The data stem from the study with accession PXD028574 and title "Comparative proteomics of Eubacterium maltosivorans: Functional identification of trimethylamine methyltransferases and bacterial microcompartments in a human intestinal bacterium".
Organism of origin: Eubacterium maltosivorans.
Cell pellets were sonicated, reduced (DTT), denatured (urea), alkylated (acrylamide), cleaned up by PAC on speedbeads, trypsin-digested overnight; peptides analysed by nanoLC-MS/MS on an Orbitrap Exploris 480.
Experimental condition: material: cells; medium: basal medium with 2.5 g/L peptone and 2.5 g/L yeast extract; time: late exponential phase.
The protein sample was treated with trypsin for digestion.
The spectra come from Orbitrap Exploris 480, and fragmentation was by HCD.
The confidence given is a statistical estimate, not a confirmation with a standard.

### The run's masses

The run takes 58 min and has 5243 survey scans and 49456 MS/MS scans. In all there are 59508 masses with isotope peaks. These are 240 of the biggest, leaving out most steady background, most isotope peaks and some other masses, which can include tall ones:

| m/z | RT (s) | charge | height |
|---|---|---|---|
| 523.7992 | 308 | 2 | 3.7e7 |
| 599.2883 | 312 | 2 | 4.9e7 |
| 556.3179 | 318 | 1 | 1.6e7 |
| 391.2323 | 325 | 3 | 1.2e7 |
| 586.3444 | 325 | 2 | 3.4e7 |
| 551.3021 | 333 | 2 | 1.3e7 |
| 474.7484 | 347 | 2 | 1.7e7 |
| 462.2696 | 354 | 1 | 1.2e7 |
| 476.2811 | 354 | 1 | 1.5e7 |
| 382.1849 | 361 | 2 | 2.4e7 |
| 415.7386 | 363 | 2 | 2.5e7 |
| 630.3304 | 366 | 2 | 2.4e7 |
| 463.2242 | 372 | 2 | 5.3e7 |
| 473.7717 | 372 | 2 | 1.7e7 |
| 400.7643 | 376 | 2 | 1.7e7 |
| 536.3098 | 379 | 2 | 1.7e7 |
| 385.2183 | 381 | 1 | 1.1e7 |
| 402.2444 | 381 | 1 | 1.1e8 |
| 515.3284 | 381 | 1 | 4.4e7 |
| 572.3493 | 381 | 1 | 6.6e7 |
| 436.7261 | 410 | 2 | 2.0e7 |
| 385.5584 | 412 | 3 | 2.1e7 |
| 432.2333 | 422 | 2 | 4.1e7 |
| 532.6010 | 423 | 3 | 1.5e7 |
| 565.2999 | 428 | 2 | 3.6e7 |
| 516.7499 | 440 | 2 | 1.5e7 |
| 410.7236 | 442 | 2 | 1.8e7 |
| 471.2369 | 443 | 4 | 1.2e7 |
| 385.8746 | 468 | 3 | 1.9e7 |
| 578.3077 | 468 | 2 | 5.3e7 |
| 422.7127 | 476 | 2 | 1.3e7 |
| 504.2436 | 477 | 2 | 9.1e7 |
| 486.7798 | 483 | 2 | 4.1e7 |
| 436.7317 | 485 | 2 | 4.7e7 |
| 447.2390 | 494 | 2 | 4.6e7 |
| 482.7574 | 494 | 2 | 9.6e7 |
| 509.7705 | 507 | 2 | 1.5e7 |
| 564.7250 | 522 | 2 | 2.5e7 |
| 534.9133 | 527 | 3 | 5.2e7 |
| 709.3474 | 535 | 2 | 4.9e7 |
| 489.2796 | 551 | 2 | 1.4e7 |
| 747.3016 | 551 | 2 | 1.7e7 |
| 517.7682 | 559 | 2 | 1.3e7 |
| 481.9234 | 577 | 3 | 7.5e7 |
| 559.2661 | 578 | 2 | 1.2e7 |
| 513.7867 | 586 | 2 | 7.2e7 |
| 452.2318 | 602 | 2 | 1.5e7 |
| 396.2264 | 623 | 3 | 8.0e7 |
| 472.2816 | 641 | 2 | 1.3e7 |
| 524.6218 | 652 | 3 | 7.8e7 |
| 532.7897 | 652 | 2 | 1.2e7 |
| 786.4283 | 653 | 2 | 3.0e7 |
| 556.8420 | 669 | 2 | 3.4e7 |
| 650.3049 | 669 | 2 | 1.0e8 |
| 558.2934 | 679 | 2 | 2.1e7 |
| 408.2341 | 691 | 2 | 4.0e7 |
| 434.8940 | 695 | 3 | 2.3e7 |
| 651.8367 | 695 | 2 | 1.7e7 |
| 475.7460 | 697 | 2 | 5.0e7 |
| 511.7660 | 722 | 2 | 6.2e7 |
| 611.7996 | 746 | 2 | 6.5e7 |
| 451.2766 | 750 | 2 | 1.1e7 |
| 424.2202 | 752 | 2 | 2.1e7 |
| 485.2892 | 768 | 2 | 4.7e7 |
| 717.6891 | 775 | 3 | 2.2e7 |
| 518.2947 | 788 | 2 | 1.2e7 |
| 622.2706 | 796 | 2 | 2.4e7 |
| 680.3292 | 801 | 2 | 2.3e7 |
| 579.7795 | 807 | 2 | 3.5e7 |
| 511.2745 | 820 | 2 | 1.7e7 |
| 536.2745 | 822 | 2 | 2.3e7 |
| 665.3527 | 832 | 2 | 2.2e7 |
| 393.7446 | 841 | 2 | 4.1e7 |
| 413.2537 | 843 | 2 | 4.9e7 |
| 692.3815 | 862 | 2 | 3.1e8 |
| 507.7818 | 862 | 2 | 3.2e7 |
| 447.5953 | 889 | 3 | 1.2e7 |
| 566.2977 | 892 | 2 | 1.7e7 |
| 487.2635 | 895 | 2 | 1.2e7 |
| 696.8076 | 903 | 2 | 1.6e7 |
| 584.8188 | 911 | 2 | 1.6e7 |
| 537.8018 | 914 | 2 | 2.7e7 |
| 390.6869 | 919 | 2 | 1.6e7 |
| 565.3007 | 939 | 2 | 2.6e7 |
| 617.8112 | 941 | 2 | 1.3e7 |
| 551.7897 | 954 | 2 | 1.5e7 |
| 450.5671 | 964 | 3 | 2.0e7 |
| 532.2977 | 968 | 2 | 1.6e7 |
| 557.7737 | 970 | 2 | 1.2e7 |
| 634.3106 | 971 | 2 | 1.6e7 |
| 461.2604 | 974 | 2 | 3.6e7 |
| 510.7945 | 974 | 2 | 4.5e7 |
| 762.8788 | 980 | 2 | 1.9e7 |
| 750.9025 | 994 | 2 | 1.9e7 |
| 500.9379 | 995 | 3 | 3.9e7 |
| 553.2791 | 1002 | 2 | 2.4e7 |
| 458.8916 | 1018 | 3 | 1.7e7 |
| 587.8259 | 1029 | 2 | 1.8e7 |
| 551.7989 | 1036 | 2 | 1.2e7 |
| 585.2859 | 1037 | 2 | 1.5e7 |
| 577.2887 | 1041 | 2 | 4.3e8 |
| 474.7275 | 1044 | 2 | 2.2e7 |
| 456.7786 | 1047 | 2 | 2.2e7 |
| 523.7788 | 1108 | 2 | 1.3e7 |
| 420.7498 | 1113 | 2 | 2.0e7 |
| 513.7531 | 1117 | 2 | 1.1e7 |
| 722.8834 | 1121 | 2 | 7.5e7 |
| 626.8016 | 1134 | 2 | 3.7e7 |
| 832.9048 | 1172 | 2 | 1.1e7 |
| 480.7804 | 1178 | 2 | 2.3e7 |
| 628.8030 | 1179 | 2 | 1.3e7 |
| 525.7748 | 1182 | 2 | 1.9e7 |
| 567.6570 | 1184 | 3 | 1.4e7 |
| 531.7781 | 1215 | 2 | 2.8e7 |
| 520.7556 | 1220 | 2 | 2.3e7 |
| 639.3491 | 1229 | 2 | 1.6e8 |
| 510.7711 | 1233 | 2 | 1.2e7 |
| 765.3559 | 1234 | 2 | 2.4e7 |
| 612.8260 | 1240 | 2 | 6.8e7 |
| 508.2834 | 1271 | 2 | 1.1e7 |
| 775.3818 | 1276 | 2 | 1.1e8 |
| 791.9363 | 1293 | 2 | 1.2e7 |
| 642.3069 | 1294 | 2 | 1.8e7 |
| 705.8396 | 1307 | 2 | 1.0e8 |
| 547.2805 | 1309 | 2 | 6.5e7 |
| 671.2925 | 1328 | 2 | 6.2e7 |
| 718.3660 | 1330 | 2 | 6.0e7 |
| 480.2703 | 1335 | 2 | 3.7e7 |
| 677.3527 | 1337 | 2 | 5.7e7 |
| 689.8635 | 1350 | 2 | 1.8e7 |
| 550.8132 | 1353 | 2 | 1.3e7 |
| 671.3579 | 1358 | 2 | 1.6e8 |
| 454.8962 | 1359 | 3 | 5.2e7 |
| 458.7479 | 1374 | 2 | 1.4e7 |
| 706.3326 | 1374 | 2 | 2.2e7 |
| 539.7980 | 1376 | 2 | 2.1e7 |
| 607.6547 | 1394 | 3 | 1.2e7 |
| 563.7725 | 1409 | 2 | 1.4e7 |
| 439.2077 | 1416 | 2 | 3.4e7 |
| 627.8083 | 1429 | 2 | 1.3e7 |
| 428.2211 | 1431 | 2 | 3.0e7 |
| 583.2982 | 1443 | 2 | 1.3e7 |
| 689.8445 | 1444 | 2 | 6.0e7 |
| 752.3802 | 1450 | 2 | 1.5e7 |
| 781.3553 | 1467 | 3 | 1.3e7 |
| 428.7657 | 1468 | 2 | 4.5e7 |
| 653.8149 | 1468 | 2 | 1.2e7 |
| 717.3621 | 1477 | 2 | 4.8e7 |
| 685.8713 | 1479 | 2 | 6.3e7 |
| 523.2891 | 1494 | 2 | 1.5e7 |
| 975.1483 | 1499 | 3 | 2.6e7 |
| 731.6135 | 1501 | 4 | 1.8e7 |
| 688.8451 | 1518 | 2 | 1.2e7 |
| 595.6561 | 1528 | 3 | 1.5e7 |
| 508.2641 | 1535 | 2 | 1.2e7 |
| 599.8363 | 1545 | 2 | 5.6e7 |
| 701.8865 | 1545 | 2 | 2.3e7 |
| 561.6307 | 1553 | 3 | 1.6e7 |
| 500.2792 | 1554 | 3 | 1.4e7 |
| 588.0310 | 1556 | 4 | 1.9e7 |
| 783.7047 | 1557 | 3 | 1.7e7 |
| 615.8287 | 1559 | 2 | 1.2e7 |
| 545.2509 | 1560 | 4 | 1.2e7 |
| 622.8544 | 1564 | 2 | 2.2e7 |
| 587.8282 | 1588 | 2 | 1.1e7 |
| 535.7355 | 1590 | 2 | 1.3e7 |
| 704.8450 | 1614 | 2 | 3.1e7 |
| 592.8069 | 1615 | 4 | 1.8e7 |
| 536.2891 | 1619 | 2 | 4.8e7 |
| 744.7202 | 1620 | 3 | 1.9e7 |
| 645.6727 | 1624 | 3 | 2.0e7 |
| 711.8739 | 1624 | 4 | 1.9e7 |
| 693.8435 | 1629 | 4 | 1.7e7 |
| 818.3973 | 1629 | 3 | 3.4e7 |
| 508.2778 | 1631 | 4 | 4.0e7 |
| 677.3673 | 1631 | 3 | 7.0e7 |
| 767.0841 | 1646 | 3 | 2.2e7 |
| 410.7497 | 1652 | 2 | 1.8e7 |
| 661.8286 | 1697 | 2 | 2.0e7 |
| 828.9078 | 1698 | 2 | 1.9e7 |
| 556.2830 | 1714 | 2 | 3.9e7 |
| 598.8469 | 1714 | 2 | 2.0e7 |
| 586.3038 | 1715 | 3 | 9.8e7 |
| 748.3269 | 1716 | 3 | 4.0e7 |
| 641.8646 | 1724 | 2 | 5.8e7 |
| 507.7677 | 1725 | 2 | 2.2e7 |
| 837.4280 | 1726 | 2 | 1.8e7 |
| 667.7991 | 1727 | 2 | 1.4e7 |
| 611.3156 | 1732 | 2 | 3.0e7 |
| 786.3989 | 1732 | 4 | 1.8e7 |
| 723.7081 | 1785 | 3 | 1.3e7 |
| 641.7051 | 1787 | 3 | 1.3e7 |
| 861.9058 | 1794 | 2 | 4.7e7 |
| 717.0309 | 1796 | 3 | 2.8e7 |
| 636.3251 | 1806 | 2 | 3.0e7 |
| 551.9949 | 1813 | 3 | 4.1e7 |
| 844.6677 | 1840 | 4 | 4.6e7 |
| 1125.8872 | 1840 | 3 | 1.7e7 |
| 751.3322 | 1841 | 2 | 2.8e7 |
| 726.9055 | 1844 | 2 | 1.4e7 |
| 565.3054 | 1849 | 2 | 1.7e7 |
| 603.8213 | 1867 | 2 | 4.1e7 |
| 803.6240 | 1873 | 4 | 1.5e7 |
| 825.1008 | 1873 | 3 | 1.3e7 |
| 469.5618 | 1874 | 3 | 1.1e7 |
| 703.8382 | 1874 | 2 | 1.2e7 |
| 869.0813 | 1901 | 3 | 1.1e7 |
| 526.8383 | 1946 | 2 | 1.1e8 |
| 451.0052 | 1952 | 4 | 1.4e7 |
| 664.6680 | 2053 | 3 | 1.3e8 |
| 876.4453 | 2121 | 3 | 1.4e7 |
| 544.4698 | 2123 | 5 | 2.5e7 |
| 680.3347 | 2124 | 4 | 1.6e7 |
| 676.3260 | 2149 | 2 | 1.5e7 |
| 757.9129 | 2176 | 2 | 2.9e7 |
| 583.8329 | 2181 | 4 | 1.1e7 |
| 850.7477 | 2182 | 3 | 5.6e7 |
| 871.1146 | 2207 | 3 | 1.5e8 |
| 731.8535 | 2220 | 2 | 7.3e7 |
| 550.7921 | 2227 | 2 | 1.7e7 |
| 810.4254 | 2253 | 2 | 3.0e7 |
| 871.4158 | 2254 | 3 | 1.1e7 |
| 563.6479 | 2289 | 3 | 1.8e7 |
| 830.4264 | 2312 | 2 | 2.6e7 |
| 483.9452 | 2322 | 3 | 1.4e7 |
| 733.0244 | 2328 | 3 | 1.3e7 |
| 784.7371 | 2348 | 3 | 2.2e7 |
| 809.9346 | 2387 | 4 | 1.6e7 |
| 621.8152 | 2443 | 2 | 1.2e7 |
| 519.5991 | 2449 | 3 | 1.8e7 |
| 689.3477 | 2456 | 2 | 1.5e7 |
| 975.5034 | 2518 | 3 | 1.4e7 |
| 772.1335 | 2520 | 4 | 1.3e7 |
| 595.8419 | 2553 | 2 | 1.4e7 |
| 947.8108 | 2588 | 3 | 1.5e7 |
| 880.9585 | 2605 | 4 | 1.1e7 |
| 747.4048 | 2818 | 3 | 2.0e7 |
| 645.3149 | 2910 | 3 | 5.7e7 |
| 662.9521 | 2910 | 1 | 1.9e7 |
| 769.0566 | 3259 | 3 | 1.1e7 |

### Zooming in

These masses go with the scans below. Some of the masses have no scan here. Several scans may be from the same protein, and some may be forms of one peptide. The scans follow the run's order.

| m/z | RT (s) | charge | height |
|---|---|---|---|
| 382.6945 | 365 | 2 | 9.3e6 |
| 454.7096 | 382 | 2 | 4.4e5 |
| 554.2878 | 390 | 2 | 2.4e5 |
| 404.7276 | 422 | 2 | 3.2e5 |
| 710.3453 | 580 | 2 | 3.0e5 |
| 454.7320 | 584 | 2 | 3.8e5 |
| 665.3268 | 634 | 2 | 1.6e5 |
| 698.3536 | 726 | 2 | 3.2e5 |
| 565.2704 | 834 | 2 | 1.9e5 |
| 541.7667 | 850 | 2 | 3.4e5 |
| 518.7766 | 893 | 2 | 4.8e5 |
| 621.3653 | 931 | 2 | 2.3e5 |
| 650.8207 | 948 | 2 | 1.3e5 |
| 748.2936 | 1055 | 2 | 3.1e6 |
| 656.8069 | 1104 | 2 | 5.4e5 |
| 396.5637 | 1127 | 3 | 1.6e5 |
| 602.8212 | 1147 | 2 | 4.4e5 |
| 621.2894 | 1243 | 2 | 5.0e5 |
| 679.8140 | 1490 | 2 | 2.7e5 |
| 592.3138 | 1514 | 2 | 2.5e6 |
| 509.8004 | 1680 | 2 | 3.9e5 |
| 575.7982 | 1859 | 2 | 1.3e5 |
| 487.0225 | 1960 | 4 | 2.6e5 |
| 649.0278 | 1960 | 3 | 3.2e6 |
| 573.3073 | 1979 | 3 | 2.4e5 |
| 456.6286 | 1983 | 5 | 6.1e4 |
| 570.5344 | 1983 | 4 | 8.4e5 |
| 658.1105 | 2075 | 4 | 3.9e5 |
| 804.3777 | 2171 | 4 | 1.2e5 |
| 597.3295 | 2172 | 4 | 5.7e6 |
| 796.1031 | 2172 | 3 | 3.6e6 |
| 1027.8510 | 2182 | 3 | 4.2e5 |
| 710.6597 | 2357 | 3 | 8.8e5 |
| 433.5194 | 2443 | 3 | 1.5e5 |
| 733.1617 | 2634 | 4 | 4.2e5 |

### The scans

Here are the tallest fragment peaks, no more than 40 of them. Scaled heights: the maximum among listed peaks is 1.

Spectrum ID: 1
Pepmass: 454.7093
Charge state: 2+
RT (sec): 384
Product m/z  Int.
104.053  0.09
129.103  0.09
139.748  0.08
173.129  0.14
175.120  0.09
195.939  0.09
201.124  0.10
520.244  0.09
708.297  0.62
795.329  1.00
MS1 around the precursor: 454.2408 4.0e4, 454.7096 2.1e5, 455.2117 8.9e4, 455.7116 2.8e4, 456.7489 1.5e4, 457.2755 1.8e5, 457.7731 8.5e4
Marked peaks: [(175.120, "y1"), (520.244, "y4"), (708.297, "y6"), (795.329, "y7"), (201.124, "b2"), (173.129, "a2"), (104.053, "M immonium")]
Suggested sequence: ISGMESER
Confidence: very high

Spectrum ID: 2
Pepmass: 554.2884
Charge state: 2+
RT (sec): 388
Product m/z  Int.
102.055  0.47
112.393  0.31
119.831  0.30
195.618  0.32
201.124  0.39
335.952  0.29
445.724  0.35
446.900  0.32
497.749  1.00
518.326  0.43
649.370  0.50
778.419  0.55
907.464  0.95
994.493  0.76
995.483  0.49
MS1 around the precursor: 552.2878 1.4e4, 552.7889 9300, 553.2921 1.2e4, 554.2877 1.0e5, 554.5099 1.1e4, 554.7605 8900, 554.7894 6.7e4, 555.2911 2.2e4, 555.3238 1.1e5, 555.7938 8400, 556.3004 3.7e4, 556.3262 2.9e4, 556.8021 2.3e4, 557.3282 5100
Marked peaks: [(518.326, "y5"), (649.370, "y6"), (778.419, "y7"), (907.464, "y8"), (994.493, "y9"), (497.749, "y9 2+"), (201.124, "b2"), (445.724, "y8-NH3 2+"), (102.055, "E immonium")]
Suggested sequence: LSEEMSGKVK
Confidence: very high

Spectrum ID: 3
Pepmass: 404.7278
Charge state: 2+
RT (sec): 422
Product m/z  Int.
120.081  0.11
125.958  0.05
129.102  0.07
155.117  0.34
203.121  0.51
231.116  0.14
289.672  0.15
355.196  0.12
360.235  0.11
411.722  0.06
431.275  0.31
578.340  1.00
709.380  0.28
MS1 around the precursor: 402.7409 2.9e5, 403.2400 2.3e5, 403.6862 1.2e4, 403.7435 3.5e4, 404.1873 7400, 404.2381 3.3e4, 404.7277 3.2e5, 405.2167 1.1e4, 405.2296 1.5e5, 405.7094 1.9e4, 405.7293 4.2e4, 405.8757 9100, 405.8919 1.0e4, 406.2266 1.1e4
Marked peaks: [(360.235, "y3"), (431.275, "y4"), (578.340, "y5"), (289.672, "y5 2+"), (709.380, "y6"), (355.196, "y6 2+"), (231.116, "b2"), (203.121, "a2"), (120.081, "F immonium")]
Suggested sequence: VMFAGKR
Confidence: very high

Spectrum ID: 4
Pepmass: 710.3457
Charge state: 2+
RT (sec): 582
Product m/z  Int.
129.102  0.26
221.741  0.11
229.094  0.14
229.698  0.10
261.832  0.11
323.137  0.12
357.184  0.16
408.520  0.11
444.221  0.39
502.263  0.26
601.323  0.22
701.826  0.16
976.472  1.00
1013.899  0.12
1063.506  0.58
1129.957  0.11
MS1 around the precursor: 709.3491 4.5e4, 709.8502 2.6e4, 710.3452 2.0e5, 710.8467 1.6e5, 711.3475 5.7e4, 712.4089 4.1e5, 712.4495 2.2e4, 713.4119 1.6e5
Marked peaks: [(502.263, "y4"), (601.323, "y5"), (976.472, "y8"), (1063.506, "y9"), (229.094, "b2"), (357.184, "b3"), (444.221, "b4"), (701.826, "precursor-NH3 2+")]
Suggested sequence: NNKSPYDVPETR
Confidence: high

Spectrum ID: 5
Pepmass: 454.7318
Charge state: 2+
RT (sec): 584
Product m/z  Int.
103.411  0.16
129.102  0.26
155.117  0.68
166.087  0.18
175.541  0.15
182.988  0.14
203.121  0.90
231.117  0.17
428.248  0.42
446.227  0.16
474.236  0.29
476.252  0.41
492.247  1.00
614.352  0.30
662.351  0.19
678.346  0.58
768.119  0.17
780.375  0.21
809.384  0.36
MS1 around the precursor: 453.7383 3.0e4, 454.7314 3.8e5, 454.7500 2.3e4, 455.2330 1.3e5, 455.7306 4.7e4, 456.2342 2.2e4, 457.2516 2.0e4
Marked peaks: [(492.247, "y4"), (678.346, "y6"), (809.384, "y7"), (231.117, "b2"), (129.102, "y1-H2O"), (428.248, "y4-CH4SO"), (474.236, "y4-H2O"), (614.352, "y6-CH4SO"), (203.121, "a2"), (446.227, "precursor-NH3 2+")]
Suggested sequence: VMSVPTM(ox)K
Confidence: high

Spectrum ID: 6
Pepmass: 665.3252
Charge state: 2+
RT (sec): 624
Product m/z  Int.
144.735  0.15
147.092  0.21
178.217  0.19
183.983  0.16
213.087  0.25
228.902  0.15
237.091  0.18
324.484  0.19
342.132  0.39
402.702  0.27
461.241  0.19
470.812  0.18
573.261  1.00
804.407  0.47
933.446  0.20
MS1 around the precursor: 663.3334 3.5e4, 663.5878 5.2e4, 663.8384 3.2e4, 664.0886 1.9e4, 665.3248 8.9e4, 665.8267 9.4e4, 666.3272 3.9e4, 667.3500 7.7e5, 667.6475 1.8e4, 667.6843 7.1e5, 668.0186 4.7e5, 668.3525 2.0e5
Marked peaks: [(461.241, "y4"), (804.407, "y7"), (402.702, "y7 2+"), (933.446, "y8"), (573.261, "y10 2+"), (213.087, "internal PD")]
Suggested sequence: IAPDEPM(ox)VTGQR
Confidence: high

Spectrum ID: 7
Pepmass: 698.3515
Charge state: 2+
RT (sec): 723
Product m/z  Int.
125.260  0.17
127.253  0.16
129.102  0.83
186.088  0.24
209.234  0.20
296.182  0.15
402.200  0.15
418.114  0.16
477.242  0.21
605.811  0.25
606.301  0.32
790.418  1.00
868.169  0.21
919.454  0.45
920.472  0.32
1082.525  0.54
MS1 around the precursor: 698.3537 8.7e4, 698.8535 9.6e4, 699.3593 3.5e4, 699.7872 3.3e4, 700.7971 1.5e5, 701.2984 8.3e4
Marked peaks: [(790.418, "y7"), (919.454, "y8"), (1082.525, "y9"), (605.811, "y10 2+"), (186.088, "b2"), (477.242, "b4")]
Suggested sequence: GQKYEPSGFVQR
Confidence: high

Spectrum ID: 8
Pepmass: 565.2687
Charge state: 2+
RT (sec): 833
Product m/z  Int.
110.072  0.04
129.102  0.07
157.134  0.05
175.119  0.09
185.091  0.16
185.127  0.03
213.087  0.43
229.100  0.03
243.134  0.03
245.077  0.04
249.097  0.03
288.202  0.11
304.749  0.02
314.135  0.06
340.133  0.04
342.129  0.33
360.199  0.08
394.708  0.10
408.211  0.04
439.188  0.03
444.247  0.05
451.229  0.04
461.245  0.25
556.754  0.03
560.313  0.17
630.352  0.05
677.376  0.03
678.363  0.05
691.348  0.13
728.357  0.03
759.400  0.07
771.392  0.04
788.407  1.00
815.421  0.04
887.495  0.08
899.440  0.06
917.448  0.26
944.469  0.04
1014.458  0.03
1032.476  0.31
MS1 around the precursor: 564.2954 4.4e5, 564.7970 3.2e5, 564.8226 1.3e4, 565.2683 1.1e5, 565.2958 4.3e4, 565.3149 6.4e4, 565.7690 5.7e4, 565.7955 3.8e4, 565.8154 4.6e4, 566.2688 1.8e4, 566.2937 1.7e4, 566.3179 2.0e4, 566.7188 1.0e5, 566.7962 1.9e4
Marked peaks: [(175.119, "y1"), (360.199, "y3"), (461.245, "y4"), (560.313, "y5"), (691.348, "y6"), (788.407, "y7"), (394.708, "y7 2+"), (917.448, "y8"), (1032.476, "y9"), (213.087, "b2"), (342.129, "b3"), (439.188, "b4"), (899.440, "y8-H2O"), (1014.458, "y9-H2O"), (185.091, "a2"), (314.135, "a3"), (556.754, "precursor-NH3 2+"), (229.100, "internal PM"), (245.077, "internal DE")]
Suggested sequence: PDEPMVTGQR
Confidence: very high

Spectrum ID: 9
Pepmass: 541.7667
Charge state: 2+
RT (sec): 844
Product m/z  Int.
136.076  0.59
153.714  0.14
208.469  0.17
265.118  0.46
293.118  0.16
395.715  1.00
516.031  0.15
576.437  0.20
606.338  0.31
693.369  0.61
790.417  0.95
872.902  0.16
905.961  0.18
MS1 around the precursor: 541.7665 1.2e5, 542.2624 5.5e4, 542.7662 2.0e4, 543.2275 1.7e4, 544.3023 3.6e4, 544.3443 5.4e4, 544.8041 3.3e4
Marked peaks: [(606.338, "y5"), (693.369, "y6"), (790.417, "y7"), (395.715, "y7 2+"), (265.118, "a2"), (136.076, "Y immonium")]
Suggested sequence: YEPSGFVQR
Confidence: high

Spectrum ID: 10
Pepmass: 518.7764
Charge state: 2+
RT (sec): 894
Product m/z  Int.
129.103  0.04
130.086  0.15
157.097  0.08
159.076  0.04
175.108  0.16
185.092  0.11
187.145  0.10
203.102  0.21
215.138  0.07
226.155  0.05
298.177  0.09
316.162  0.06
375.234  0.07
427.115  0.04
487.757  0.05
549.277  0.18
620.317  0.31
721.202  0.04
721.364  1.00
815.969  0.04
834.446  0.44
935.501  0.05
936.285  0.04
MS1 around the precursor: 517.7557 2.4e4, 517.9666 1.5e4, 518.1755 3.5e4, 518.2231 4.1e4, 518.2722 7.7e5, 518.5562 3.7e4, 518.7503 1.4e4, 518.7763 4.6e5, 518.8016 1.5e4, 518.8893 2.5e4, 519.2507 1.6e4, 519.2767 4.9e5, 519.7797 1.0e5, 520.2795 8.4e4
Marked peaks: [(375.234, "y3"), (549.277, "y4"), (620.317, "y5"), (721.364, "y6"), (834.446, "y7"), (935.501, "y8"), (203.102, "b2"), (185.092, "b2-H2O"), (298.177, "b3-H2O"), (175.108, "a2"), (187.145, "internal TI-CO"), (215.138, "internal TI")]
Suggested sequence: TTITAC(pam)LSR
Confidence: high

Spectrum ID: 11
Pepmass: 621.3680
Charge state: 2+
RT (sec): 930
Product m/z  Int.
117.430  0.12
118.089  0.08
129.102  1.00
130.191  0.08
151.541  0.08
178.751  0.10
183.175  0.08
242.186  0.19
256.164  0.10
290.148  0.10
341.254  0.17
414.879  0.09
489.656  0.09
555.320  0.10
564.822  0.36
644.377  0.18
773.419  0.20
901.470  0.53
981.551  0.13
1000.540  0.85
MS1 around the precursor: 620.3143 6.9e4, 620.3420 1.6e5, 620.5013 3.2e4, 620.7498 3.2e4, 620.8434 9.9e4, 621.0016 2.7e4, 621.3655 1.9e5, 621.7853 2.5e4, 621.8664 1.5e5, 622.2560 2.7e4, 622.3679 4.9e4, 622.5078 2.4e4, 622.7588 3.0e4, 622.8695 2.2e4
Marked peaks: [(290.148, "y2"), (644.377, "y6"), (773.419, "y7"), (901.470, "y8"), (1000.540, "y9"), (564.822, "y10 2+"), (242.186, "b2"), (341.254, "b3"), (555.320, "y5-H2O")]
Suggested sequence: IKVQEAGLIDR
Confidence: high

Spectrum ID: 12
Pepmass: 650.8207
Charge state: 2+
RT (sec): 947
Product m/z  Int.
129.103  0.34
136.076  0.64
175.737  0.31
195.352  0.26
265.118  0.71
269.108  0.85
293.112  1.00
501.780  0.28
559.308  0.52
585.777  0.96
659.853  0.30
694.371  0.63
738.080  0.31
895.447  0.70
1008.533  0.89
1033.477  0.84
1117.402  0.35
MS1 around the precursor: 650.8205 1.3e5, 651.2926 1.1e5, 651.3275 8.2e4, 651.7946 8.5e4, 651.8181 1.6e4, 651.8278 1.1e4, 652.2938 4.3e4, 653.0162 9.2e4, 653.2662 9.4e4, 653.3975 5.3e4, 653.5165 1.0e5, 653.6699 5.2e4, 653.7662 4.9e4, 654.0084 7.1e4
Marked peaks: [(694.371, "y5"), (895.447, "y7"), (1008.533, "y8"), (293.112, "b2"), (265.118, "a2"), (136.076, "Y immonium")]
Suggested sequence: YEINSPYMKR
Confidence: high

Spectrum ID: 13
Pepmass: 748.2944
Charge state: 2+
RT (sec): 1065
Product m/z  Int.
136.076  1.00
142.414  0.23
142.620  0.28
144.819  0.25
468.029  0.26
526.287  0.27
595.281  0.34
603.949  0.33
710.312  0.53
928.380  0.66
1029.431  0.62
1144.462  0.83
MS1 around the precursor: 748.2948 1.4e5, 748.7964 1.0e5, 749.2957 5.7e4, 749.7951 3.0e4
Marked peaks: [(595.281, "y5"), (710.312, "y6"), (928.380, "y8"), (1029.431, "y9"), (1144.462, "y10"), (136.076, "Y immonium")]
Suggested sequence: MGYDTSMDGEAYR
Confidence: high

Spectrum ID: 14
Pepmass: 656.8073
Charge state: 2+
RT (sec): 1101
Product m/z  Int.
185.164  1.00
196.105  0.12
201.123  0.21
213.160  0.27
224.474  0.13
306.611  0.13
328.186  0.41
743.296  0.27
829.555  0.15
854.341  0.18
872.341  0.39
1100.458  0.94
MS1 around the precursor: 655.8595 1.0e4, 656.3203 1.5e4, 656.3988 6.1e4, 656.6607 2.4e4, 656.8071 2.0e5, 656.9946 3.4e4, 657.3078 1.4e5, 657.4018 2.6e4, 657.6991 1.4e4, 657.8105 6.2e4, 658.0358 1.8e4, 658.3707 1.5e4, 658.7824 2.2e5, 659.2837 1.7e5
Marked peaks: [(743.296, "y6"), (872.341, "y7"), (1100.458, "y9"), (213.160, "b2"), (328.186, "b3"), (854.341, "y7-H2O"), (185.164, "a2")]
Suggested sequence: VIDIEC(pam)GDYSK
Confidence: very low

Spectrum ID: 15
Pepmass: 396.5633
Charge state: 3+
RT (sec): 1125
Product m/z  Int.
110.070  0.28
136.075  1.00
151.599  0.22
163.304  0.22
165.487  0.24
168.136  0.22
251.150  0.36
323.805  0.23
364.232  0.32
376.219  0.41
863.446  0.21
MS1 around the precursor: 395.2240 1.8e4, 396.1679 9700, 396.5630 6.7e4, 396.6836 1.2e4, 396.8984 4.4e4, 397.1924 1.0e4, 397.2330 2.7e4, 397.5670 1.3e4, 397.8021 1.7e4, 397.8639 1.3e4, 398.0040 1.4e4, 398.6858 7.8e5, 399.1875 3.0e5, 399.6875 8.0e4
Marked peaks: [(376.219, "y4"), (251.150, "b2"), (364.232, "b3"), (110.070, "H immonium"), (136.075, "Y immonium")]
Suggested sequence: IHLLAYTTGAK
Confidence: high

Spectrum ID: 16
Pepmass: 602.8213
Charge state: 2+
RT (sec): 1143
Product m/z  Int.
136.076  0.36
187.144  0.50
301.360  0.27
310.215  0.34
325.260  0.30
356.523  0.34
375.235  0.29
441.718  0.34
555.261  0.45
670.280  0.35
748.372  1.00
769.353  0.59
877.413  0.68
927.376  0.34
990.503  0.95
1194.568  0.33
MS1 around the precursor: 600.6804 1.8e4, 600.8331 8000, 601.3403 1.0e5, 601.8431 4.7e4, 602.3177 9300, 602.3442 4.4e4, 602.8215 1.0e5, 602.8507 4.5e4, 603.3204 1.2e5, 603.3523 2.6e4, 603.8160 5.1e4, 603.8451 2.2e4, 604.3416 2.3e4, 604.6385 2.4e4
Marked peaks: [(375.235, "y3"), (748.372, "y6"), (877.413, "y7"), (990.503, "y8"), (310.215, "b3-H2O"), (187.144, "a2")]
Suggested sequence: LTLEC(pam)AQSIR
Confidence: low

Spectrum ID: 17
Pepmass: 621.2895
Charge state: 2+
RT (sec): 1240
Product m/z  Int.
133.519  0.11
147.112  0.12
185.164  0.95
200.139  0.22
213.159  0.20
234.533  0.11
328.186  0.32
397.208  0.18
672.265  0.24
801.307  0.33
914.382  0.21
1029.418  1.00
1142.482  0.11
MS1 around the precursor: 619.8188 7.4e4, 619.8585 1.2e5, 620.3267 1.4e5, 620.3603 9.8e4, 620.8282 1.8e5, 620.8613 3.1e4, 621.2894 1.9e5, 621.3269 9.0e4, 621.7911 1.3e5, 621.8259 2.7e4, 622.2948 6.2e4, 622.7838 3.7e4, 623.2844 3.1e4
Marked peaks: [(147.112, "y1"), (397.208, "y3"), (672.265, "y6"), (801.307, "y7"), (914.382, "y8"), (1029.418, "y9"), (213.159, "b2"), (328.186, "b3"), (185.164, "a2")]
Suggested sequence: VIDIECGDYSK
Confidence: very high

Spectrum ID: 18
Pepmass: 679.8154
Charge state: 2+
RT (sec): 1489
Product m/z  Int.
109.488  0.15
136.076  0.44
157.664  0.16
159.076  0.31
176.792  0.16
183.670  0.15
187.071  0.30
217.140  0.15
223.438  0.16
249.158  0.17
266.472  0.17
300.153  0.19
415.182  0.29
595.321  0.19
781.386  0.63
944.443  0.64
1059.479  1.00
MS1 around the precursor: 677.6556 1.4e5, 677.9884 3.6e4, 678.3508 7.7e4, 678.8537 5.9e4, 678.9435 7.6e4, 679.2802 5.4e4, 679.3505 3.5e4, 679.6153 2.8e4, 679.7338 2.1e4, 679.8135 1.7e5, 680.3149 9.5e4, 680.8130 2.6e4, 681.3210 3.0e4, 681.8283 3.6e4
Marked peaks: [(595.321, "y5"), (781.386, "y7"), (944.443, "y8"), (1059.479, "y9"), (187.071, "b2"), (300.153, "b3"), (415.182, "b4"), (159.076, "a2"), (136.076, "Y immonium")]
Suggested sequence: DAIDYGELSGYR
Confidence: high

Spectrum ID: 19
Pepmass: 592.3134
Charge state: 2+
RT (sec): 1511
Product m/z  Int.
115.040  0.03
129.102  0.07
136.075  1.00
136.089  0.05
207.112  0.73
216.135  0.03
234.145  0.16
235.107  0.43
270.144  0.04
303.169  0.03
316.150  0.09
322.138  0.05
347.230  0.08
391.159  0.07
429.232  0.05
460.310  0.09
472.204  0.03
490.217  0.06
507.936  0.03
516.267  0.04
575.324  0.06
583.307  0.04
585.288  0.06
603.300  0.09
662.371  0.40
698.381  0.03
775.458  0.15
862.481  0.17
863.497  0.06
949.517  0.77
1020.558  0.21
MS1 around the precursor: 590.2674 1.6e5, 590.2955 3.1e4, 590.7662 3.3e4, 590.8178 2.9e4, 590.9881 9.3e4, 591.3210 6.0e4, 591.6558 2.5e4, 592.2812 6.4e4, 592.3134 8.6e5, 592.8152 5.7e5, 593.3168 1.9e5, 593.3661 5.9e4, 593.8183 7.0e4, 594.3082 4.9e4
Marked peaks: [(234.145, "y2"), (347.230, "y3"), (460.310, "y4"), (662.371, "y6"), (775.458, "y7"), (862.481, "y8"), (949.517, "y9"), (1020.558, "y10"), (235.107, "b2"), (322.138, "b3"), (129.102, "y1-H2O"), (216.135, "y2-H2O"), (391.159, "b4-H2O"), (207.112, "a2"), (583.307, "precursor-H2O 2+"), (316.150, "internal ISD"), (429.232, "internal ISDL"), (136.075, "Y immonium")]
Suggested sequence: YASSISDLISK
Confidence: very high

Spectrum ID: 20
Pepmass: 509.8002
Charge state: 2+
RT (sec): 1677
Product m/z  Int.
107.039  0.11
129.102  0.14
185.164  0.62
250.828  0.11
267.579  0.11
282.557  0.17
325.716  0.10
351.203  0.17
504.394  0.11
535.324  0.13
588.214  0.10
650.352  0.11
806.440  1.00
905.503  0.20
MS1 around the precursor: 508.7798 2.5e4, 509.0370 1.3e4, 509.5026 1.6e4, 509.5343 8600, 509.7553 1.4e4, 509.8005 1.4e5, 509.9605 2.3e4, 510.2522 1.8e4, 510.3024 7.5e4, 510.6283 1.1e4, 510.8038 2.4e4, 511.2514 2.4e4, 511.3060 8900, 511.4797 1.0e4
Marked peaks: [(351.203, "y3"), (535.324, "y5"), (650.352, "y6"), (806.440, "y8"), (905.503, "y9"), (129.102, "y1-H2O"), (185.164, "a2")]
Suggested sequence: LVGVDALGFK
Confidence: very high

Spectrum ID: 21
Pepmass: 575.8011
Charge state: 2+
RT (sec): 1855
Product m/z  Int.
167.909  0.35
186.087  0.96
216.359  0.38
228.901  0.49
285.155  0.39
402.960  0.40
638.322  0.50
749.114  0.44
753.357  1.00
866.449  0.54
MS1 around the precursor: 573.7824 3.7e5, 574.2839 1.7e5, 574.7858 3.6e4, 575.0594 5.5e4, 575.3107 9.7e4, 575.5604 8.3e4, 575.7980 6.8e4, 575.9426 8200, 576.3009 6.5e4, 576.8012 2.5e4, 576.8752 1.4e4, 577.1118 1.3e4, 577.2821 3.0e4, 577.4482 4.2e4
Marked peaks: [(638.322, "y5"), (753.357, "y6"), (866.449, "y7"), (186.087, "b2"), (285.155, "b3")]
Suggested sequence: ANVLDWGTFK
Confidence: high

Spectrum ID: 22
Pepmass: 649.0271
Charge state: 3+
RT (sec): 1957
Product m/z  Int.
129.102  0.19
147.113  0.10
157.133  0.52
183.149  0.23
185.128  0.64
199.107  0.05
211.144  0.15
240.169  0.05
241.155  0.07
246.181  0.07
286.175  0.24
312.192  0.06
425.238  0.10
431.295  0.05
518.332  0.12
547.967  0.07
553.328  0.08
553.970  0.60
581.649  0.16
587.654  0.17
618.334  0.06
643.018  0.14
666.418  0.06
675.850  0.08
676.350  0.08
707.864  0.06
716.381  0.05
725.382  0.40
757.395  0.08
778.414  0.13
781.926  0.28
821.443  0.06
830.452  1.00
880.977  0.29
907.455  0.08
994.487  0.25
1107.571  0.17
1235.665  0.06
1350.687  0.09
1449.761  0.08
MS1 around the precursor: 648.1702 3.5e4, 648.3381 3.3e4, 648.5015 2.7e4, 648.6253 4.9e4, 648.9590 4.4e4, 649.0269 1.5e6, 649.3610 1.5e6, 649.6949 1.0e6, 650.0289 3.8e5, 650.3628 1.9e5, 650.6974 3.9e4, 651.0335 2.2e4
Relative to scan 2, this peptide measures about 837.50 Da heavier. The peaks in common include scan 2's y5, y7, y8 and y9.
Marked peaks: [(147.113, "y1"), (246.181, "y2"), (431.295, "y4"), (518.332, "y5"), (778.414, "y7"), (907.455, "y8"), (994.487, "y9"), (1107.571, "y10"), (1235.665, "y11"), (618.334, "y11 2+"), (1350.687, "y12"), (675.850, "y12 2+"), (1449.761, "y13"), (725.382, "y13 2+"), (781.926, "y14 2+"), (830.452, "y15 2+"), (553.970, "y15 3+"), (880.977, "y16 2+"), (587.654, "y16 3+"), (185.128, "b2"), (286.175, "b3"), (129.102, "y1-H2O"), (716.381, "y13-H2O 2+"), (821.443, "y15-H2O 2+"), (157.133, "a2"), (643.018, "precursor-H2O 3+"), (183.149, "internal PI-CO"), (199.107, "internal TP"), (211.144, "internal PI"), (312.192, "internal LTP"), (425.238, "internal PIVD"), (666.418, "internal PIVDKL"), (676.350, "y12 2+ M+1")]
Suggested sequence: ALTPIVDKLSEEMSGKVK
Confidence: very high

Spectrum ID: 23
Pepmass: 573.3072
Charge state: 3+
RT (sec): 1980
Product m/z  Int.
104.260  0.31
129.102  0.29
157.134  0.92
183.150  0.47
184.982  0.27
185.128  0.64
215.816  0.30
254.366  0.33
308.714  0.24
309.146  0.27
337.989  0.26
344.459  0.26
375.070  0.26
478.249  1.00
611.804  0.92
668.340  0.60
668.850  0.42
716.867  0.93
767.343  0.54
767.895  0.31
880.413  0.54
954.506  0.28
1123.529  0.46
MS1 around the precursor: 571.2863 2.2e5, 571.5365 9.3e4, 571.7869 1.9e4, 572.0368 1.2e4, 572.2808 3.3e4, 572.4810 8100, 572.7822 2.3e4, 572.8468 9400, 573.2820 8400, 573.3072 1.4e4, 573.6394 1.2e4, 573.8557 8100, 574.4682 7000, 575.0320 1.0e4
Compared with scan 22, this peptide measures about 227.16 Da lighter. Recurring here: that scan's b2. Shifted by that mass, divided by the ion's charge: that scan's y10 to 880.413 (y8 here), y12 to 1123.529 (y10 here), y13 2+ to 611.804 (y11 2+ here), y14 2+ to 668.340 (y12 2+ here), y15 2+ to 716.867 (y13 2+ here).
Marked peaks: [(880.413, "y8"), (1123.529, "y10"), (611.804, "y11 2+"), (668.340, "y12 2+"), (716.867, "y13 2+"), (478.249, "y13 3+"), (185.128, "b2"), (129.102, "y1-H2O"), (157.134, "a2")]
Suggested sequence: ALTPIVDKLSEEMSGK
Confidence: high

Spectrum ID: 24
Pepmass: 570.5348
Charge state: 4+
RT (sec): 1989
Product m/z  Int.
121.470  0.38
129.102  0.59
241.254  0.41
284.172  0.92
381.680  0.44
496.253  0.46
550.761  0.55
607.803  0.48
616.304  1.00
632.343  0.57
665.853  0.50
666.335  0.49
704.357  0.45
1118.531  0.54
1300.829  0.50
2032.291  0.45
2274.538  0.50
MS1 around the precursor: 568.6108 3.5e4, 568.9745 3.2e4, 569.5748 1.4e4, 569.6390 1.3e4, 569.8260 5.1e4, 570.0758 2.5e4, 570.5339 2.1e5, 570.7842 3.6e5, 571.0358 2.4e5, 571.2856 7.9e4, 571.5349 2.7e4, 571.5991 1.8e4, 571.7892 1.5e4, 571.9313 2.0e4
Marked peaks: [(284.172, "y2"), (496.253, "y4"), (381.680, "y6 2+"), (1118.531, "y9"), (616.304, "y10 2+"), (665.853, "y11 2+"), (632.343, "b5"), (129.102, "y1-H2O"), (550.761, "y9-H2O 2+"), (607.803, "y10-NH3 2+")]
Suggested sequence: LNKEFMDAVINLEHEPDHK
Confidence: high

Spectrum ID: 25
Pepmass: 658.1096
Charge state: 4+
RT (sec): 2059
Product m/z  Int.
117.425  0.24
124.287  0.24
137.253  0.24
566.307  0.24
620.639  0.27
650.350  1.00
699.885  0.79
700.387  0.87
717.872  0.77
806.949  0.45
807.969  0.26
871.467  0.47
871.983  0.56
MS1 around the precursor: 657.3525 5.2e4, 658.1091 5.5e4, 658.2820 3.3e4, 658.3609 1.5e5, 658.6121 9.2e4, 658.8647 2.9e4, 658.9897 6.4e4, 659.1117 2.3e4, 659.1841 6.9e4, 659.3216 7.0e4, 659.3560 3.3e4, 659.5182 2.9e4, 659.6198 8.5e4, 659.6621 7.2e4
Marked peaks: [(650.350, "y11 2+"), (699.885, "y12 2+"), (806.949, "y14 2+"), (871.467, "y15 2+"), (700.387, "y12 2+ M+1")]
Suggested sequence: LFKDGEVVETLVGLRPESELRDK
Confidence: low

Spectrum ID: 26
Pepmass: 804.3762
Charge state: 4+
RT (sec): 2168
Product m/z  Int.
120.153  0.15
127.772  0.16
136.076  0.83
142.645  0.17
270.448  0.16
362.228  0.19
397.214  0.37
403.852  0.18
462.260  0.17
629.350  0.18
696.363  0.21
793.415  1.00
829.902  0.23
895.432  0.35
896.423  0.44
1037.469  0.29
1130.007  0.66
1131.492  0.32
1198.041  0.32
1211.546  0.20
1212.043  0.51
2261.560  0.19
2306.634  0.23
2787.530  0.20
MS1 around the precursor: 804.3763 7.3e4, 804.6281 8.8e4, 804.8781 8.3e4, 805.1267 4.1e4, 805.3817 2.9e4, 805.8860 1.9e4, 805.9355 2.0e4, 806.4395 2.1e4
Marked peaks: [(462.260, "y4"), (696.363, "y6"), (793.415, "y7"), (397.214, "y7 2+"), (829.902, "b14 2+"), (895.432, "b15 2+"), (1130.007, "b20 2+"), (1211.546, "b21 2+"), (136.076, "Y immonium"), (1212.043, "b21 2+ M+1")]
Suggested sequence: WAEALREMSGRLEEMPGEEGYPAYLSSR
Confidence: low

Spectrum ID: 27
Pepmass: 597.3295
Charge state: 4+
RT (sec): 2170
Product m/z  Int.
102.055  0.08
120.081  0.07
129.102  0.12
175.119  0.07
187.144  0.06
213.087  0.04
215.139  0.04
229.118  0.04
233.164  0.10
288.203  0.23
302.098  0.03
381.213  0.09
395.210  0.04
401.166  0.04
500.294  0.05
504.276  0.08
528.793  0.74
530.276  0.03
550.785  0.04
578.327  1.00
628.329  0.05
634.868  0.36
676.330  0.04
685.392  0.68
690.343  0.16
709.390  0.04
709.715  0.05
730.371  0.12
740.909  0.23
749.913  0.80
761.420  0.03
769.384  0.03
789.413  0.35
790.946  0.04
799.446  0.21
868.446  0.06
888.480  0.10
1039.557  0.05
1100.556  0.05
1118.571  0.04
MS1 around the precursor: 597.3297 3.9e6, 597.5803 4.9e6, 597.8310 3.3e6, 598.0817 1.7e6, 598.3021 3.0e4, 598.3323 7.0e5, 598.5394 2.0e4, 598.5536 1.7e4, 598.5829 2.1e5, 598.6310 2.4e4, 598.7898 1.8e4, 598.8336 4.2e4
Marked peaks: [(175.119, "y1"), (288.203, "y2"), (730.371, "y6"), (528.793, "y9 2+"), (578.327, "y10 2+"), (634.868, "y11 2+"), (685.392, "y12 2+"), (749.913, "y13 2+"), (799.446, "y14 2+"), (709.390, "y19 3+"), (504.276, "b4"), (690.343, "b6"), (789.413, "b7"), (395.210, "b7 2+"), (888.480, "b8"), (1118.571, "b10"), (1039.557, "y9-NH3"), (740.909, "y13-H2O 2+"), (1100.556, "b10-H2O"), (550.785, "b10-H2O 2+"), (233.164, "a2"), (761.420, "a7"), (187.144, "internal TL-CO"), (215.139, "internal TL"), (229.118, "internal EV"), (302.098, "internal DGE"), (401.166, "internal DGEV"), (102.055, "E immonium"), (120.081, "F immonium")]
Suggested sequence: LFKDGEVVETLVGLRPESELR
Confidence: very high

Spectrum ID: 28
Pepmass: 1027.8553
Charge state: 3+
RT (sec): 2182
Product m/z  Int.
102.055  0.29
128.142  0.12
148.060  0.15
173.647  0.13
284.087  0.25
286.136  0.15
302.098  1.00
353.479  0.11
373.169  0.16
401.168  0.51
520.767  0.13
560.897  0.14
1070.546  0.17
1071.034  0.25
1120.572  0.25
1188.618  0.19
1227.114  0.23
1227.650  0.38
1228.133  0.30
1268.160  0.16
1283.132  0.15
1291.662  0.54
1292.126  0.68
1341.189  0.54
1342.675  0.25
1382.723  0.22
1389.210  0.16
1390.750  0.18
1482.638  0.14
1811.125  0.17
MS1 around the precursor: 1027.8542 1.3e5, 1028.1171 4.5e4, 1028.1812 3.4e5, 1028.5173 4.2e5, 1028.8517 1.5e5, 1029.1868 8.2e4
Marked peaks: [(148.060, "y1"), (1070.546, "y18 2+"), (1291.662, "y22 2+"), (1341.189, "y23 2+"), (1390.750, "y24 2+"), (302.098, "b3"), (401.168, "b4"), (1283.132, "y22-NH3 2+"), (284.087, "b3-H2O"), (373.169, "a4"), (102.055, "E immonium")]
Suggested sequence: DGEVVETLVGLRPESELRDKLNYYSAE
Confidence: low

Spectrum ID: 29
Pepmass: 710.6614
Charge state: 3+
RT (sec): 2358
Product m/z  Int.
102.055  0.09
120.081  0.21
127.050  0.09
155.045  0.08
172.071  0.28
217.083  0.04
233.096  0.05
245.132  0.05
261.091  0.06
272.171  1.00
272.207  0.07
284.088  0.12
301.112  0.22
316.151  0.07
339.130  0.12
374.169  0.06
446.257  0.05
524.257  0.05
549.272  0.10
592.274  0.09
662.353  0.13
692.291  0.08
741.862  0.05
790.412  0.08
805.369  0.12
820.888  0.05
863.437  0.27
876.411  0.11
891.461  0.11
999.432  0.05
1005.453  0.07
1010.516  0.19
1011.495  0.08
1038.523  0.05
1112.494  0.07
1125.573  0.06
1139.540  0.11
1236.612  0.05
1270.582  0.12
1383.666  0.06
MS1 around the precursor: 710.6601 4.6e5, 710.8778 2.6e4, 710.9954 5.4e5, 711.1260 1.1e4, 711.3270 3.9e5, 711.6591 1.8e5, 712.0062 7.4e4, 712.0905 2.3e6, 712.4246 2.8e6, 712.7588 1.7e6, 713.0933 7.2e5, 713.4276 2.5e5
Marked peaks: [(272.171, "y2"), (524.257, "y4"), (863.437, "y7"), (1010.516, "y8"), (1139.540, "y9"), (1270.582, "y10"), (1383.666, "y11"), (741.862, "y12 2+"), (172.071, "b2"), (301.112, "b3"), (155.045, "b2-NH3"), (284.088, "b3-NH3"), (217.083, "internal TD"), (233.096, "internal MT"), (245.132, "internal LM"), (261.091, "internal EM"), (316.151, "internal TDV"), (374.169, "internal EFP"), (592.274, "internal PELHD"), (102.055, "E immonium"), (120.081, "F immonium")]
Suggested sequence: GNEMTDVLMEFPELHDPR
Confidence: very high
Probably co-isolated: KEGFDDIAESFTQICVAEK [z=3] - y4 446.257, y5 549.272, y6 662.353, b6 692.291, y7 790.412, b7 805.369, b8 876.411, y8 891.461, b9 1005.453, y9 1038.523

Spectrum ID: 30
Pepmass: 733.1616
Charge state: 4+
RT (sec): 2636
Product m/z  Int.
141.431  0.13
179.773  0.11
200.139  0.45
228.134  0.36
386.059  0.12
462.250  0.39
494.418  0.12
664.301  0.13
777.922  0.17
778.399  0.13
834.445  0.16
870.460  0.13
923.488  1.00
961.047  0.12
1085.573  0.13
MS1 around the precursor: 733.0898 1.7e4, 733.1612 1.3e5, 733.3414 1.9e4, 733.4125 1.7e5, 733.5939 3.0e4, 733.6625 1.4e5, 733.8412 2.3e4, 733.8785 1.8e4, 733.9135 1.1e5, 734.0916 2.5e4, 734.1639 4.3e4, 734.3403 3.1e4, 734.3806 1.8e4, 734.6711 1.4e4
Marked peaks: [(923.488, "y8"), (462.250, "y8 2+"), (228.134, "b2"), (834.445, "b15 2+"), (200.139, "a2"), (664.301, "internal PTDVHN")]
Suggested sequence: NLINEITPDKTVTDLLLIPTDVHNIK
Confidence: low

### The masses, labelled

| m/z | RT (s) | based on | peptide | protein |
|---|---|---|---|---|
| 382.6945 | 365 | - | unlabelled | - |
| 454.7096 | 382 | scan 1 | ISGMESER | Cobalamin-binding protein (A0A4P9CAG4) |
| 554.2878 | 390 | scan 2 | LSEEMSGKVK | trxA |
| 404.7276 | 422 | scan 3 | VMFAGKR | V-type ATP synthase subunit C (A0A4P9C4P4) |
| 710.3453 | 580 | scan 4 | NNKSPYDVPETR | Carbon monoxide dehydrogenase (A0A4P9CC58) |
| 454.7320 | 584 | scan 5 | VMSVPTM(ox)K | trxA |
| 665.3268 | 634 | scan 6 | IAPDEPM(ox)VTGQR | atpA |
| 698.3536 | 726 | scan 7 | GQKYEPSGFVQR | Vitamin B12-dependent ribonucleotide reductase (A0A4P9C4M6) |
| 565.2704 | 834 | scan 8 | PDEPMVTGQR | atpA |
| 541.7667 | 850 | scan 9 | YEPSGFVQR | Vitamin B12-dependent ribonucleotide reductase (A0A4P9C4M6) |
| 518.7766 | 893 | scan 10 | TTITAC(pam)LSR | Carbon monoxide dehydrogenase (A0A4P9CC58) |
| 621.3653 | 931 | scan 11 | IKVQEAGLIDR | V-type ATP synthase subunit C (A0A4P9C4P4) |
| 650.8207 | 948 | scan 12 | YEINSPYMKR | Vitamin B12-dependent ribonucleotide reductase (A0A4P9C4M6) |
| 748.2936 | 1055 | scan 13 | MGYDTSMDGEAYR | Vitamin B12-dependent ribonucleotide reductase (A0A4P9C4M6) |
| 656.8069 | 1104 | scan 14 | VIDIEC(pam)GDYSK (only a guess) | Vitamin B12-dependent ribonucleotide reductase (A0A4P9C4M6), if the peptide is right |
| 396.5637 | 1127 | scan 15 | IHLLAYTTGAK | Vitamin B12-dependent ribonucleotide reductase (A0A4P9C4M6) |
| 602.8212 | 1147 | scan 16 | LTLEC(pam)AQSIR (only a guess) | atpA, if the peptide is right |
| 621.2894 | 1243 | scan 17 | VIDIECGDYSK | Vitamin B12-dependent ribonucleotide reductase (A0A4P9C4M6) |
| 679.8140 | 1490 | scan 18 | DAIDYGELSGYR | Vitamin B12-dependent ribonucleotide reductase (A0A4P9C4M6) |
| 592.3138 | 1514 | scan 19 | YASSISDLISK | Vitamin B12-dependent ribonucleotide reductase (A0A4P9C4M6) |
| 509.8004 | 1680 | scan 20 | LVGVDALGFK | atpA |
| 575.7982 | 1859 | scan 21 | ANVLDWGTFK | V-type ATP synthase subunit C (A0A4P9C4P4) |
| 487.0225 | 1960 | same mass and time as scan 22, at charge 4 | ALTPIVDKLSEEMSGKVK | trxA |
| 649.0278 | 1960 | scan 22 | ALTPIVDKLSEEMSGKVK | trxA |
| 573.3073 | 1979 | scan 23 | ALTPIVDKLSEEMSGK | trxA |
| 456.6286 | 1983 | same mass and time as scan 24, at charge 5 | LNKEFMDAVINLEHEPDHK | Vitamin B12-dependent ribonucleotide reductase (A0A4P9C4M6) |
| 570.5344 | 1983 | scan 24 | LNKEFMDAVINLEHEPDHK | Vitamin B12-dependent ribonucleotide reductase (A0A4P9C4M6) |
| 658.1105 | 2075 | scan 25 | LFKDGEVVETLVGLRPESELRDK (uncertain) | trxA, if the peptide is right |
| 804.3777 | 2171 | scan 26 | WAEALREMSGRLEEMPGEEGYPAYLSSR (uncertain) | atpA, if the peptide is right |
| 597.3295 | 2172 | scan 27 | LFKDGEVVETLVGLRPESELR | trxA |
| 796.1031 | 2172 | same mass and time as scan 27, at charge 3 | LFKDGEVVETLVGLRPESELR | trxA |
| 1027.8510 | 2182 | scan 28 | DGEVVETLVGLRPESELRDKLNYYSAE (uncertain) | trxA, if the peptide is right |
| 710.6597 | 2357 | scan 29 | GNEMTDVLMEFPELHDPR | atpA |
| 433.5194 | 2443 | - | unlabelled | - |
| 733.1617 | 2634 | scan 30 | NLINEITPDKTVTDLLLIPTDVHNIK (uncertain) | V-type ATP synthase subunit C (A0A4P9C4P4), if the peptide is right |

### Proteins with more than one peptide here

- Scans 2, 5, 22, 23 and 27: 5 peptides of Thioredoxin (trxA, A0A4P9C9U5). These scans cover residues 35-52 and 70-98 of its 107 residues. Scans 25 and 28 may belong here too.
- Scans 3, 11 and 21: 3 peptides of V-type ATP synthase subunit C (CPZ25_003370, A0A4P9C4P4). These scans cover residues 13-23, 198-207 and 304-310 of its 323 residues. Scan 30 may belong here too.
- Scans 4 and 10: 2 peptides of Carbon monoxide dehydrogenase (CPZ25_018710, A0A4P9CC58). These scans cover residues 14-22 and 231-242 of its 260 residues.
- Scans 6, 8, 20 and 29: 4 peptides of V-type ATP synthase alpha chain (atpA, A0A4P9CF48). These scans cover residues 204-215, 264-281 and 477-486 of its 592 residues. Scans 16 and 26 may belong here too.
- Scans 7, 9, 12, 13, 15, 17, 18, 19 and 24: 9 peptides of Vitamin B12-dependent ribonucleotide reductase (CPZ25_002855, A0A4P9C4M6). These scans cover residues 289-301, 314-332, 525-534, 583-594, 736-746, 872-883 and 889-910 of its 979 residues. Scan 14 may belong here too.